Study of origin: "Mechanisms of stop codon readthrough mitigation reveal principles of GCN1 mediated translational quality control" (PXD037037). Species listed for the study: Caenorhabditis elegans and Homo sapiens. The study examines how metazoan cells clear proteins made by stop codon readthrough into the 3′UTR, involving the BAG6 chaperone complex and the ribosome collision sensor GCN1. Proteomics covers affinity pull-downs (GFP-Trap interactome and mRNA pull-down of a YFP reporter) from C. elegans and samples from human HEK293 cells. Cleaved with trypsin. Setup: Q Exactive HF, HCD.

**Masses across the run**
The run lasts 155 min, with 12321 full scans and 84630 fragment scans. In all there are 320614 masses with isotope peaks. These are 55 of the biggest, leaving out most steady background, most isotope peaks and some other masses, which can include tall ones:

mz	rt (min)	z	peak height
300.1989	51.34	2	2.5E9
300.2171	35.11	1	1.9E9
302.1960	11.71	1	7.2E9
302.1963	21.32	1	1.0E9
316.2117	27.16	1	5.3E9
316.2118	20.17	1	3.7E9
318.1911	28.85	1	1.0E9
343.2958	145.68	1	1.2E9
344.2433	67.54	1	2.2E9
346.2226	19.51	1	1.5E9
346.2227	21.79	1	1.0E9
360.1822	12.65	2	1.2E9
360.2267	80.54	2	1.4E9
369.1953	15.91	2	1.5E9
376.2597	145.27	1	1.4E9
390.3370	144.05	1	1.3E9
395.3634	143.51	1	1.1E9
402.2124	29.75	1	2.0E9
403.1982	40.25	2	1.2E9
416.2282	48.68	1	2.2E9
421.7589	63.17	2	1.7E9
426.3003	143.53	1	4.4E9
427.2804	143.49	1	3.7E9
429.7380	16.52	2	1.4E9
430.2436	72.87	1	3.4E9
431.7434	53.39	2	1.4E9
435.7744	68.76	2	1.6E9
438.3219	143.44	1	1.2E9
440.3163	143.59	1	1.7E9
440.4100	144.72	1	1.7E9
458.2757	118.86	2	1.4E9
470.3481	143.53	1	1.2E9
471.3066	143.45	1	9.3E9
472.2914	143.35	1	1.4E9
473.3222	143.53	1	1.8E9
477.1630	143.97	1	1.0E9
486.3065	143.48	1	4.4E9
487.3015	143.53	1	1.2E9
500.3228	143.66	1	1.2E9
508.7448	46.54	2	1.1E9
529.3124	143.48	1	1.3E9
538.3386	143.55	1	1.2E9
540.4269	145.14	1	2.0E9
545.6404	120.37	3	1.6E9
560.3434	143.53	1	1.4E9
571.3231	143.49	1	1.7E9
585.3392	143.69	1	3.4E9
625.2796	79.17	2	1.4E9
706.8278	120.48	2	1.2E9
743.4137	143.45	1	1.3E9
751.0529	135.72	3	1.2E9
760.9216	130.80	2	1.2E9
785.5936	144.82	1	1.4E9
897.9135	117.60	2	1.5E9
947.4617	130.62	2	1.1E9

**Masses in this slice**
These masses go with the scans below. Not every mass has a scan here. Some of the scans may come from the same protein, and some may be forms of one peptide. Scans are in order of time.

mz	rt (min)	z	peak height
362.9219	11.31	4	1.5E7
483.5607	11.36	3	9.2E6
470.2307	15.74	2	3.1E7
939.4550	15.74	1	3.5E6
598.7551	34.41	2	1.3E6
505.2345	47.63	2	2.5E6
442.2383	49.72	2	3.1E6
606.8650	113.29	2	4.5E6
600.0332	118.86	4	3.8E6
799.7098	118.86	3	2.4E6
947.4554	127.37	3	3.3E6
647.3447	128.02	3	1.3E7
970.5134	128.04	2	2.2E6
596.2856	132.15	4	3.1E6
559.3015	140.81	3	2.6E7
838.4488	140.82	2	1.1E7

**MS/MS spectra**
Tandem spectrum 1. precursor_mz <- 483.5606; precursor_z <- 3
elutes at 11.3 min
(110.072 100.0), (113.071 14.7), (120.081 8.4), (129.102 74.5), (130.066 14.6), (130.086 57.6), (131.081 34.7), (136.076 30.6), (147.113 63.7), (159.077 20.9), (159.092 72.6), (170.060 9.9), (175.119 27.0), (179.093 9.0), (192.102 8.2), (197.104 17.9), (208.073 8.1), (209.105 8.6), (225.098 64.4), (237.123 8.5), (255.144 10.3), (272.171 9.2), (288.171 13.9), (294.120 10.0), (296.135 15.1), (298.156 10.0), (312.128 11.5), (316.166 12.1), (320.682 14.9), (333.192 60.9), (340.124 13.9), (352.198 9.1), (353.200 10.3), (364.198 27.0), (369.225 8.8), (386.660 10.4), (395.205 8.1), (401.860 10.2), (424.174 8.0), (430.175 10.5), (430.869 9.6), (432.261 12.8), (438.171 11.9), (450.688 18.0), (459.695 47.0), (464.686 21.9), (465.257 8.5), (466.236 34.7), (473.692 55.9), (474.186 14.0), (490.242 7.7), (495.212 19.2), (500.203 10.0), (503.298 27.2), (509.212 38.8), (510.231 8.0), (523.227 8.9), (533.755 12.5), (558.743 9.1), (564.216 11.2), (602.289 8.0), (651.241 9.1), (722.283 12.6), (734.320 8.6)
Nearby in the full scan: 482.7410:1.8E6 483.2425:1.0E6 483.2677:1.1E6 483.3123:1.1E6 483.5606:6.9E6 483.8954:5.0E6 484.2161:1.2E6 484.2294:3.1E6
Best candidate: ASSHSHDSHAVWK (0.99)
Protein: LiPid Depleted (lpd-9, Q22641)
Marked peaks: 147.113 = y1 +K; 333.192 = y2 +W; 432.261 = y3 +V; 503.298 = y4 +A; 320.682 = y5++ +H; 364.198 = y6++ +S; 490.242 = y8++ +HD; 533.755 = y9++ +S; 602.289 = y10++ +H; 401.860 = y10+++; 430.869 = y11+++ +S; 159.077 = b2 +AS; 722.283 = b7; 473.692 = b9++ +SH; 509.212 = b10++ +A; 558.743 = b11++ +V; 129.102 = y1-H2O; 130.086 = y1-NH3; 316.166 = y2-NH3; 464.686 = b9-H2O++; 500.203 = b10-H2O++; 131.081 = a2; 197.104 = int. SH-CO; 209.105 = int. HA; 225.098 = int. SH; 294.120 = int. SSH-H2O; 296.135 = int. SHA; 312.128 = int. SSH; 340.124 = int. SHD; 395.205 = int. SHAV; 110.072 = imm. H; 159.092 = imm. W

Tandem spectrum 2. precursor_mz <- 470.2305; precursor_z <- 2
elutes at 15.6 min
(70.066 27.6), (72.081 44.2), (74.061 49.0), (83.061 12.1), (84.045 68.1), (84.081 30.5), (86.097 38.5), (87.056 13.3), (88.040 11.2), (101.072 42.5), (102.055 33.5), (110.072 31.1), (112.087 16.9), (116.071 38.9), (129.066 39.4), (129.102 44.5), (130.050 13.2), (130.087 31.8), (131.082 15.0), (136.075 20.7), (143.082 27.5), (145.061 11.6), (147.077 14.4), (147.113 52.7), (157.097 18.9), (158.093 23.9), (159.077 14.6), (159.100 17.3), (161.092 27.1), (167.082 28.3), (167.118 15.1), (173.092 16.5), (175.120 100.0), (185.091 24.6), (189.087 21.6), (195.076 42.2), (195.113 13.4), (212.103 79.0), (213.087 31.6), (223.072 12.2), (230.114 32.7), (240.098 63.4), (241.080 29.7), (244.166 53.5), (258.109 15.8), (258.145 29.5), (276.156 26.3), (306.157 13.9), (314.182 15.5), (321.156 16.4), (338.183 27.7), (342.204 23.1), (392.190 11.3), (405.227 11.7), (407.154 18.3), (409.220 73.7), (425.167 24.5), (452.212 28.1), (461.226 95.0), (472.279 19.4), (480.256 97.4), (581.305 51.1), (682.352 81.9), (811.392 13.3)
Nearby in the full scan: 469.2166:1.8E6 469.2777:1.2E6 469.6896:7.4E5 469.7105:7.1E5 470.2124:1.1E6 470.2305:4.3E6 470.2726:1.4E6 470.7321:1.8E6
Best candidate: QETTAAYR (0.99)
Protein: LiPid Depleted (lpd-9, Q22641)
Marked peaks: 175.120 = y1 +R; 338.183 = y2 +Y; 409.220 = y3 +A; 480.256 = y4 +A; 581.305 = y5 +T; 682.352 = y6 +T; 811.392 = y7 +E; 258.109 = b2 +QE; 158.093 = y1-NH3; 321.156 = y2-NH3; 392.190 = y3-NH3; 240.098 = b2-H2O; 241.080 = b2-NH3; 101.072 = a1; 230.114 = a2; 461.226 = precursor-H2O++; 74.061 = imm. T; 84.045 = imm. E-H2O; 102.055 = imm. E; 112.087 = imm. R-NH3; 136.075 = imm. Y

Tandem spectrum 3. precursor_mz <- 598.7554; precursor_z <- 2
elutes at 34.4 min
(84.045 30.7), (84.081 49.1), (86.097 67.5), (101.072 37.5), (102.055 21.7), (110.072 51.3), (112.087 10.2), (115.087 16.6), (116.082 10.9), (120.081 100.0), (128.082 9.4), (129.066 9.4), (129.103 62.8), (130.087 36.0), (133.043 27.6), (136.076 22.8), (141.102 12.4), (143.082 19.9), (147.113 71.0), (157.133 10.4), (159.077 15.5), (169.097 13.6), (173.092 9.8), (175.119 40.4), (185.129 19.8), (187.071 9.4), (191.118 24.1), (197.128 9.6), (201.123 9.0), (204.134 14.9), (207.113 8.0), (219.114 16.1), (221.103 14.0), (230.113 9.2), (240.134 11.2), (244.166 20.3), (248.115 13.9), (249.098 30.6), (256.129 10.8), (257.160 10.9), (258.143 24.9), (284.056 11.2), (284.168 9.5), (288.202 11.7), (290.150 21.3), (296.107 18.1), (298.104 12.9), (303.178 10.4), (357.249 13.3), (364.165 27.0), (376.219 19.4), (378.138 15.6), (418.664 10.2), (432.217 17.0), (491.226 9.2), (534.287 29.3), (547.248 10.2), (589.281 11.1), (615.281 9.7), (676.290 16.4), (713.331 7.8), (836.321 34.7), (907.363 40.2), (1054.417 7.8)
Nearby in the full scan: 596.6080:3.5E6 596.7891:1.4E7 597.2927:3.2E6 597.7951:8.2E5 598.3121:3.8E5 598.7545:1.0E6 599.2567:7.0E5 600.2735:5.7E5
Best candidate: AAFAC(cam)EDEGAR (0.99)
Protein: Centromere/kinetochore protein zw10 homolog (czw-1, Q19642)
Marked peaks: 175.119 = y1 +R; 303.178 = y3 +GA; 432.217 = y4 +E; 547.248 = y5 +D; 676.290 = y6 +E; 836.321 = y7 +C(cam); 418.664 = y7++; 907.363 = y8 +A; 1054.417 = y9 +F; 143.082 = b2 +AA; 290.150 = b3 +F; 115.087 = a2; 84.045 = imm. E-H2O; 102.055 = imm. E; 112.087 = imm. R-NH3; 120.081 = imm. F; 133.043 = imm. C(cam)

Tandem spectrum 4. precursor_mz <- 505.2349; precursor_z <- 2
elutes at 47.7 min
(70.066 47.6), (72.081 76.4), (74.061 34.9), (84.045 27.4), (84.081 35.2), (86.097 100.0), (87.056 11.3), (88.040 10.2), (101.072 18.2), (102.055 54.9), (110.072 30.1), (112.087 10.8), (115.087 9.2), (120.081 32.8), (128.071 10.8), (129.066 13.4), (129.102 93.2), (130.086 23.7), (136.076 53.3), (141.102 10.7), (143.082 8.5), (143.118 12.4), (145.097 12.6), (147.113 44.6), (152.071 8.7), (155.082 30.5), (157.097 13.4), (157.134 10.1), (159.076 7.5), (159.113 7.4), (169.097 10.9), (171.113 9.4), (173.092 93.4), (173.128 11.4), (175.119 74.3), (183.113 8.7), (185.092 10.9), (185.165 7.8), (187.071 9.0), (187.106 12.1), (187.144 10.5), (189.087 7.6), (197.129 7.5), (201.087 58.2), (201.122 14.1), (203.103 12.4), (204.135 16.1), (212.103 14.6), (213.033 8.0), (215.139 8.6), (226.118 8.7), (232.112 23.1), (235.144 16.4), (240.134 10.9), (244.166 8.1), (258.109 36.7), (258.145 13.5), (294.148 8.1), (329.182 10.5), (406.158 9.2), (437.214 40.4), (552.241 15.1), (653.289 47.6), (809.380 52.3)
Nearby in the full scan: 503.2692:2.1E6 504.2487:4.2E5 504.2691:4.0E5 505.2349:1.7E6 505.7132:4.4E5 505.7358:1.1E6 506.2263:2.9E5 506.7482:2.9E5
Best candidate: AEGVTDFDR (0.99)
Protein: Hydroxysteroid dehydrogenase-like protein 2 (dhs-6, Q09979)
Marked peaks: 175.119 = y1 +R; 437.214 = y3 +FD; 552.241 = y4 +D; 653.289 = y5 +T; 809.380 = y7 +GV; 201.087 = b2 +AE; 258.109 = b3 +G; 173.092 = a2; 240.134 = int. GVT-H2O; 258.145 = int. GVT; 72.081 = imm. V; 74.061 = imm. T; 84.045 = imm. E-H2O; 88.040 = imm. D; 102.055 = imm. E; 112.087 = imm. R-NH3; 120.081 = imm. F

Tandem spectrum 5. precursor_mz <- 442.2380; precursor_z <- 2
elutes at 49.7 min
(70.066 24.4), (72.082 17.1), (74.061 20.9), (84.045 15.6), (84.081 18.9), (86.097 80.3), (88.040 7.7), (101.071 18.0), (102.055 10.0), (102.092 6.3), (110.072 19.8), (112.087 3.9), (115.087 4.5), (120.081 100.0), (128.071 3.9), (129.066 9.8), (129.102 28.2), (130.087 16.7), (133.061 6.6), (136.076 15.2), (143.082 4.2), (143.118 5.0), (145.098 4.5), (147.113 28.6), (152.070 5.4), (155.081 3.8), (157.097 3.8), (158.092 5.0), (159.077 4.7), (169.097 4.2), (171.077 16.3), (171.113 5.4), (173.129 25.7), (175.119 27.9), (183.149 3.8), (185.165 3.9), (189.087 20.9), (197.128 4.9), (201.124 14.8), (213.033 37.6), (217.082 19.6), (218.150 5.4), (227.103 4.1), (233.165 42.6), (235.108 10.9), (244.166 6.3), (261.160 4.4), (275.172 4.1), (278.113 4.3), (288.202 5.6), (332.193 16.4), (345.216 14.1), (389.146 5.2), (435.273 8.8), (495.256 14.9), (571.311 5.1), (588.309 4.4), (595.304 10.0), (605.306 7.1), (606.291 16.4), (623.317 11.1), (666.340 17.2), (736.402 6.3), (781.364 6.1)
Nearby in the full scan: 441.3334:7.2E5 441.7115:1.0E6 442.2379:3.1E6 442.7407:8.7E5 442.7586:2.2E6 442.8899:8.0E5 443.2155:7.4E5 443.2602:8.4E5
Best candidate: FLQYGGAK (0.99)
Protein: VWFA domain-containing protein (CELE_H43E16.1, Q9N5K0)
Marked peaks: 147.113 = y1 +K; 218.150 = y2 +A; 275.172 = y3 +G; 332.193 = y4 +G; 495.256 = y5 +Y; 623.317 = y6 +Q; 736.402 = y7 +L; 261.160 = b2 +FL; 129.102 = y1-H2O; 130.087 = y1-NH3; 201.124 = y2-NH3; 606.291 = y6-NH3; 233.165 = a2; 129.066 = int. GA; 278.113 = int. YGG; 84.045 = imm. Q-NH3; 84.081 = imm. K-NH3; 86.097 = imm. L/I; 101.071 = imm. Q; 120.081 = imm. F; 136.076 = imm. Y
Likely co-fragmented peptide: TDAC(cam)FIR (2+, m/z 441.71): 175.119 = y1; 217.082 = b2; 288.202 = y2; 435.273 = y3; 595.304 = y4; 666.340 = y5; 781.364 = y6

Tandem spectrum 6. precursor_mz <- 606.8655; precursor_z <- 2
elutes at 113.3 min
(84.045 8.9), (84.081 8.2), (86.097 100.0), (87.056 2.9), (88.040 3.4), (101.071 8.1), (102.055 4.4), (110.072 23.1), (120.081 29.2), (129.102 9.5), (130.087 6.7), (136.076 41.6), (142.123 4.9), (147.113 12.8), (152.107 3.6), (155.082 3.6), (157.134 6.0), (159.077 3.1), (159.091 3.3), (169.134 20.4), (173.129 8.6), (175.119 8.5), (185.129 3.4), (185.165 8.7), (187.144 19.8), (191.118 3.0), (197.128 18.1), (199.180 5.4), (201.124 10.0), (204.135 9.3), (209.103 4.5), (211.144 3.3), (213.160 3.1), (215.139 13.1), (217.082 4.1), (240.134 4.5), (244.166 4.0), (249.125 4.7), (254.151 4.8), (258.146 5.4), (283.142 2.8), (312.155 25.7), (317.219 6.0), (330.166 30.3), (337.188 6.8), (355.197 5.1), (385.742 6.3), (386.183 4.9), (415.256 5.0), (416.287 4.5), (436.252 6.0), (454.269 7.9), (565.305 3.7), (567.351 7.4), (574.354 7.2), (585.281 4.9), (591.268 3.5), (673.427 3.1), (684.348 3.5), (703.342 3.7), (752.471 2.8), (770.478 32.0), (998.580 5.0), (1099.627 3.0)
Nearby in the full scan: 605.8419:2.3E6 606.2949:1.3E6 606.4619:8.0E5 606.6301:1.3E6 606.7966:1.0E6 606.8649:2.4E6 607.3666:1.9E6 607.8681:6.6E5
Best candidate: LTDLPVGTVIGK (0.99)
Protein: Plus3 domain-containing protein (B0041.8, Q95R19)
Marked peaks: 147.113 = y1 +K; 204.135 = y2 +G; 317.219 = y3 +I; 416.287 = y4 +V; 574.354 = y6 +GT; 673.427 = y7 +V; 770.478 = y8 +P; 385.742 = y8++; 998.580 = y10 +DL; 1099.627 = y11 +T; 215.139 = b2 +LT; 330.166 = b3 +D; 129.102 = y1-H2O; 130.087 = y1-NH3; 752.471 = y8-H2O; 197.128 = b2-H2O; 312.155 = b3-H2O; 187.144 = a2; 159.077 = int. GT; 173.129 = int. TV-CO; 185.165 = int. VI-CO; 201.124 = int. TV; 211.144 = int. LP; 213.160 = int. VI; 217.082 = int. TD; 240.134 = int. VGT-H2O; 254.151 = int. PVG; 258.146 = int. VGT; 355.197 = int. PVGT; 454.269 = int. PVGTV; 567.351 = int. PVGTVI; 84.081 = imm. K-NH3; 86.097 = imm. L/I; 88.040 = imm. D

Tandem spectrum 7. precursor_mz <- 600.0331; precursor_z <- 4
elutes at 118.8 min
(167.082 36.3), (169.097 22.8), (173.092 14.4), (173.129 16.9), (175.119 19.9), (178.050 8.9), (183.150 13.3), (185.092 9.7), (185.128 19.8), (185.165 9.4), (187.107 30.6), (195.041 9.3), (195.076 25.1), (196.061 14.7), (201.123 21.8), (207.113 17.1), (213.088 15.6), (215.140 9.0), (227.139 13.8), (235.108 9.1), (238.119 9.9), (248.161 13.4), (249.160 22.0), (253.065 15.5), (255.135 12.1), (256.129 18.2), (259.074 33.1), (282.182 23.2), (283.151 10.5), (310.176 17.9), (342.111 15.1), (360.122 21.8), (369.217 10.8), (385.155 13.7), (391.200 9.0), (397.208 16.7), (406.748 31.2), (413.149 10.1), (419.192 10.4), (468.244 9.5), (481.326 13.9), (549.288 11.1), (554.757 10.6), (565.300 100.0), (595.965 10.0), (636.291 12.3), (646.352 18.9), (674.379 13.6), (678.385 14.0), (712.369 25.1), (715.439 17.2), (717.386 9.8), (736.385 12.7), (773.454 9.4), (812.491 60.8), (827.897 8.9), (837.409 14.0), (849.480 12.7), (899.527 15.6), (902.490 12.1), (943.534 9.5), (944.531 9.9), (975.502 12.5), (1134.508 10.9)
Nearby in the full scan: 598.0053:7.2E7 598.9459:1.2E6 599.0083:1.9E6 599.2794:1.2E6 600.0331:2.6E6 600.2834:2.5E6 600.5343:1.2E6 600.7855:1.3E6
Best candidate: EM(ox)TAYLEDHSIFEHLPASYK (0.90)
Protein: Centromere/kinetochore protein zw10 homolog (czw-1, Q19642)
Marked peaks: 310.176 = y2 +YK; 397.208 = y3 +S; 468.244 = y4 +A; 565.300 = y5 +P; 283.151 = y5++; 678.385 = y6 +L; 595.965 = y15+++; 827.897 = y14-H2O++; 213.088 = b2-CH4SO; 259.074 = b2-H2O; 360.122 = b3-H2O; 238.119 = int. PAS-H2O; 256.129 = int. PAS; 282.182 = int. LPA; 369.217 = int. LPAS; 419.192 = int. PASY

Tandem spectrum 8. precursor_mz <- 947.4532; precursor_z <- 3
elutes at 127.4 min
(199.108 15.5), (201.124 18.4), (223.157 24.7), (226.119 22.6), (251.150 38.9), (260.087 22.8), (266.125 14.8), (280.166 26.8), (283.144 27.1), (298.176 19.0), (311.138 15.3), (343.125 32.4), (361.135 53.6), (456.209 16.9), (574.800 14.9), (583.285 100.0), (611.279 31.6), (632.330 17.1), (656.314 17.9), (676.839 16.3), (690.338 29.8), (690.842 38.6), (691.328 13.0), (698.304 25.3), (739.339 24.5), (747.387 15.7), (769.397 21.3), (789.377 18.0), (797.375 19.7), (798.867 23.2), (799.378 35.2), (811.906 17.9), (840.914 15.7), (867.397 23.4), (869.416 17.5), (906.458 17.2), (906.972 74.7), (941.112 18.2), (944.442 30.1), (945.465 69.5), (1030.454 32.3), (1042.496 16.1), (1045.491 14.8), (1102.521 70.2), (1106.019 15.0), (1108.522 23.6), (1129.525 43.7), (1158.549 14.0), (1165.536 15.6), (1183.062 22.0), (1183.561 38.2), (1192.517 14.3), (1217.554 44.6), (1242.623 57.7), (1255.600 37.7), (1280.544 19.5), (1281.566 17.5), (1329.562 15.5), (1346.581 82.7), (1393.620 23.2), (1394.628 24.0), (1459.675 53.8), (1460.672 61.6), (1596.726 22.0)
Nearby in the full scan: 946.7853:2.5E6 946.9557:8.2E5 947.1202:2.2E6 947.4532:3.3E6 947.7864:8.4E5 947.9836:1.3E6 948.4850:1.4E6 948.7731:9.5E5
Best candidate: SGDTIHQQYVLHLEDGTFVDSSFSR isolated at M+2 (0.99)
Protein: peptidylprolyl isomerase (fkb-5, Q95Q60)
Marked peaks: 583.285 = y5; 698.304 = y6 +D; 797.375 = y7 +V; 944.442 = y8 +F; 1045.491 = y9 +T; 1102.521 = y10 +G; 1217.554 = y11 +D; 1346.581 = y12 +E; 1459.675 = y13 +L; 1596.726 = y14 +H; 798.867 = y14++; 1183.062 = y20++; 260.087 = b3 +SGD; 361.135 = b4 +T; 611.279 = b6 +IH; 739.339 = b7 +Q; 867.397 = b8 +Q; 1030.454 = b9 +Y; 1129.525 = b10 +V; 1242.623 = b11 +L; 690.338 = b12++ +H; 283.144 = y5-H2O++; 1329.562 = y12-NH3; 1106.019 = y19-NH3++; 343.125 = b4-H2O; 456.209 = b5-H2O; 941.112 = precursor-NH3+++; 223.157 = int. IH-CO; 251.150 = int. IH; 266.125 = int. HQ; 690.842 = b12++ iso1; 1183.561 = y20++ iso1; 1460.672 = y13 iso1

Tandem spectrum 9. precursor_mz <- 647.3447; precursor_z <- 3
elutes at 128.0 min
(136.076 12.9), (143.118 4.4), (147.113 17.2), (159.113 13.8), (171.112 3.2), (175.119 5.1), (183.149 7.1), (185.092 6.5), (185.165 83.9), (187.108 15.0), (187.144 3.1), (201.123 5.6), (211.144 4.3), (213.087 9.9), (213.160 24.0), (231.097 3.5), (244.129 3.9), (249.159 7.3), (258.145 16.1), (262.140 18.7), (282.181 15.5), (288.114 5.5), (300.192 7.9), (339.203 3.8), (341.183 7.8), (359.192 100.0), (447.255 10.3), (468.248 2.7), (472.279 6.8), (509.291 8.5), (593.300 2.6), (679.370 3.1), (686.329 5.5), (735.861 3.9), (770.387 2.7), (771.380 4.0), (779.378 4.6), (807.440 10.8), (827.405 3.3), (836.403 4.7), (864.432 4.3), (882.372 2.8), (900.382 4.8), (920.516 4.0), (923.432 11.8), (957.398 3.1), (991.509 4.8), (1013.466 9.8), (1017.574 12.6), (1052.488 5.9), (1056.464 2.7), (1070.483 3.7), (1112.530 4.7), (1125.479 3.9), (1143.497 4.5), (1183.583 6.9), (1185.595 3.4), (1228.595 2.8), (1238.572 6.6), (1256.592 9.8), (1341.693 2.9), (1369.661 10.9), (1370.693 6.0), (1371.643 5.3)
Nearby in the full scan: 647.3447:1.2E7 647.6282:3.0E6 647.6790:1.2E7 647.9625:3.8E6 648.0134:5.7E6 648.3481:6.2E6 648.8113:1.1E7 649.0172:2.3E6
Best candidate: VISVAVGEGHGDFSLIPDK (0.99)
Protein: VWFA domain-containing protein (CELE_H43E16.1, Q9N5K0)
Marked peaks: 147.113 = y1 +K; 262.140 = y2 +D; 359.192 = y3 +P; 472.279 = y4 +I; 991.509 = y9; 1185.595 = y11 +GH; 593.300 = y11++; 1371.643 = y13 +GE; 686.329 = y13++; 735.861 = y14++ +V; 771.380 = y15++ +A; 864.432 = y17++ +SV; 213.160 = b2 +VI; 300.192 = b3 +S; 244.129 = y2-H2O; 341.183 = y3-H2O; 282.181 = b3-H2O; 185.165 = a2; 143.118 = int. VA-CO; 159.113 = int. SV-CO; 171.112 = int. VA; 183.149 = int. IP-CO; 185.092 = int. PD-CO; 187.108 = int. SV; 201.123 = int. IS; 211.144 = int. IP; 213.087 = int. PD; 258.145 = int. SVA

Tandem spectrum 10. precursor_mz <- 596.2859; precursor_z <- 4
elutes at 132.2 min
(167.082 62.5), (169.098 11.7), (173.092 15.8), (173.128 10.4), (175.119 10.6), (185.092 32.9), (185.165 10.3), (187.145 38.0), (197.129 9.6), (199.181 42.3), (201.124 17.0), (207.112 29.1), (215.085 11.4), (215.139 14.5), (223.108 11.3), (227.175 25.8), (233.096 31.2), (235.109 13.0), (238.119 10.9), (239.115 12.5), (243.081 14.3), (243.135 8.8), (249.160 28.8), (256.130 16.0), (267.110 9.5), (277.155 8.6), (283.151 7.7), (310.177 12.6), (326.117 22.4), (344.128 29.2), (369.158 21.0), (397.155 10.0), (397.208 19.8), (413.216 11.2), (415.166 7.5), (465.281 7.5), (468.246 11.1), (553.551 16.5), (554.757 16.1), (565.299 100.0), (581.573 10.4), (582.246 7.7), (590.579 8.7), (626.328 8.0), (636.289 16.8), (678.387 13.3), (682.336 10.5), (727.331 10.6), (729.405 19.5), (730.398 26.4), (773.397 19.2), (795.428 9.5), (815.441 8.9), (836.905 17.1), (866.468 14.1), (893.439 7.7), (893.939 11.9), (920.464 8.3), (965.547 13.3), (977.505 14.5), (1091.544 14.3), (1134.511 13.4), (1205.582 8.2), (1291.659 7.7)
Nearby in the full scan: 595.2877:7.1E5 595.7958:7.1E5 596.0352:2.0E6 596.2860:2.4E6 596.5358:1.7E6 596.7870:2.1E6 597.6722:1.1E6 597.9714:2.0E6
Best candidate: EMTAYLEDHSIFEHLPASYK isolated at M+1 (0.99)
Protein: Centromere/kinetochore protein zw10 homolog (czw-1, Q19642)
Marked peaks: 310.177 = y2 +YK; 397.208 = y3 +S; 468.246 = y4 +A; 565.299 = y5 +P; 283.151 = y5++; 678.387 = y6 +L; 815.441 = y7 +H; 1091.544 = y9 +FE; 1291.659 = y11 +SI; 836.905 = y14++ +EDH; 893.439 = y15++ +L; 243.081 = b2-H2O; 344.128 = b3-H2O; 415.166 = b4-H2O; 233.096 = a2; 238.119 = int. PAS-H2O; 256.130 = int. PAS; 893.939 = y15++ iso1

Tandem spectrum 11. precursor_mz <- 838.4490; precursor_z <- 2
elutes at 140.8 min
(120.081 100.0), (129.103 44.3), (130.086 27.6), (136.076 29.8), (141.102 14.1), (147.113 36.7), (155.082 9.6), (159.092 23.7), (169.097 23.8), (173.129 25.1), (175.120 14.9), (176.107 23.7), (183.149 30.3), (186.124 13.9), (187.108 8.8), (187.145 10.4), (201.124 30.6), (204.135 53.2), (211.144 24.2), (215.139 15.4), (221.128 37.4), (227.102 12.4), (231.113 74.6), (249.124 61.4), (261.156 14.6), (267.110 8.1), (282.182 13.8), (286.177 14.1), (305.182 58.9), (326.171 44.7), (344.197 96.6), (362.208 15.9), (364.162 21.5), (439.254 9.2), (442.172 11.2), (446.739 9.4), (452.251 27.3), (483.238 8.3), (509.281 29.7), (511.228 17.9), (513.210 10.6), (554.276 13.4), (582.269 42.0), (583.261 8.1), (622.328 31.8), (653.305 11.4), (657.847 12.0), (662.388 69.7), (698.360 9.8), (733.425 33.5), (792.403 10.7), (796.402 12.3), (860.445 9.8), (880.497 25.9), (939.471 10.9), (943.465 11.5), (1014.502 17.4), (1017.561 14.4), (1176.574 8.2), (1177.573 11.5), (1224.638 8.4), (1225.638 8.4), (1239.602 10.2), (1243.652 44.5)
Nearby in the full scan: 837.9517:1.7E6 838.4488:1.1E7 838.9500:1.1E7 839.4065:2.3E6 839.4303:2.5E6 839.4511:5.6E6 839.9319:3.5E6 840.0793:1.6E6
Best candidate: FTLAPEHFAPLFTGK (0.99)
Protein: Hydroxysteroid dehydrogenase-like protein 2 (dhs-6, Q09979)
Marked peaks: 147.113 = y1 +K; 204.135 = y2 +G; 305.182 = y3 +T; 452.251 = y4 +F; 662.388 = y6 +PL; 733.425 = y7 +A; 880.497 = y8 +F; 1017.561 = y9 +H; 509.281 = y9++; 1243.652 = y11 +PE; 622.328 = y11++; 657.847 = y12++ +A; 249.124 = b2 +FT; 362.208 = b3 +L; 796.402 = b7; 943.465 = b8 +F; 1014.502 = b9 +A; 1224.638 = b11 +PL; 129.103 = y1-H2O; 130.086 = y1-NH3; 186.124 = y2-H2O; 187.108 = y2-NH3; 1225.638 = y11-H2O; 231.113 = b2-H2O; 344.197 = b3-H2O; 221.128 = a2; 141.102 = int. AP-CO; 169.097 = int. AP; 183.149 = int. PL-CO; 187.145 = int. TL-CO; 211.144 = int. PL; 215.139 = int. TL; 227.102 = int. PE; 267.110 = int. EH; 282.182 = int. LAP; 286.177 = int. TLA; 364.162 = int. PEH; 511.228 = int. PEHF; 582.269 = int. PEHFA; 120.081 = imm. F

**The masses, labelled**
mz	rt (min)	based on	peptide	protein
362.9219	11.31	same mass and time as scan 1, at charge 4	ASSHSHDSHAVWK	lpd-9
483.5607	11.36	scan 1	ASSHSHDSHAVWK	lpd-9
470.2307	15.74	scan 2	QETTAAYR	lpd-9
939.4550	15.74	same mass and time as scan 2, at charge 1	QETTAAYR	lpd-9
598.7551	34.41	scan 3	AAFAC(cam)EDEGAR	czw-1
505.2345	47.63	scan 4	AEGVTDFDR	dhs-6
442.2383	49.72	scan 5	FLQYGGAK	VWFA domain-containing protein (Q9N5K0)
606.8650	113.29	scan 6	LTDLPVGTVIGK	Plus3 domain-containing protein (Q95R19)
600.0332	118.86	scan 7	EM(ox)TAYLEDHSIFEHLPASYK	czw-1
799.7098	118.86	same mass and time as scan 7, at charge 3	EM(ox)TAYLEDHSIFEHLPASYK	czw-1
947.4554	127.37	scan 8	SGDTIHQQYVLHLEDGTFVDSSFSR isolated at M+2	fkb-5
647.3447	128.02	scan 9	VISVAVGEGHGDFSLIPDK	VWFA domain-containing protein (Q9N5K0)
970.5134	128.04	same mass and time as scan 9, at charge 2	VISVAVGEGHGDFSLIPDK	VWFA domain-containing protein (Q9N5K0)
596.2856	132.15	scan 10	EMTAYLEDHSIFEHLPASYK isolated at M+1	czw-1
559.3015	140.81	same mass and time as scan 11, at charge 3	FTLAPEHFAPLFTGK	dhs-6
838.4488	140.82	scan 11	FTLAPEHFAPLFTGK	dhs-6

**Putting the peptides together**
- Scans 1 and 2: 2 peptides of LiPid Depleted (lpd-9, Q22641). These scans cover residues 19-31 and 59-66 of its 131 residues.
- Scans 3, 7 and 10: 2 peptides of Centromere/kinetochore protein zw10 homolog (czw-1, Q19642). These scans cover residues 481-491 and 583-602 of its 778 residues.
- Scans 4 and 11: 2 peptides of Hydroxysteroid dehydrogenase-like protein 2 (dhs-6, Q09979). These scans cover residues 252-260 and 368-382 of its 418 residues.
- Scans 5 and 9: 2 peptides of VWFA domain-containing protein (CELE_H43E16.1, Q9N5K0). These scans cover residues 1079-1086 and 1158-1176 of its 1203 residues.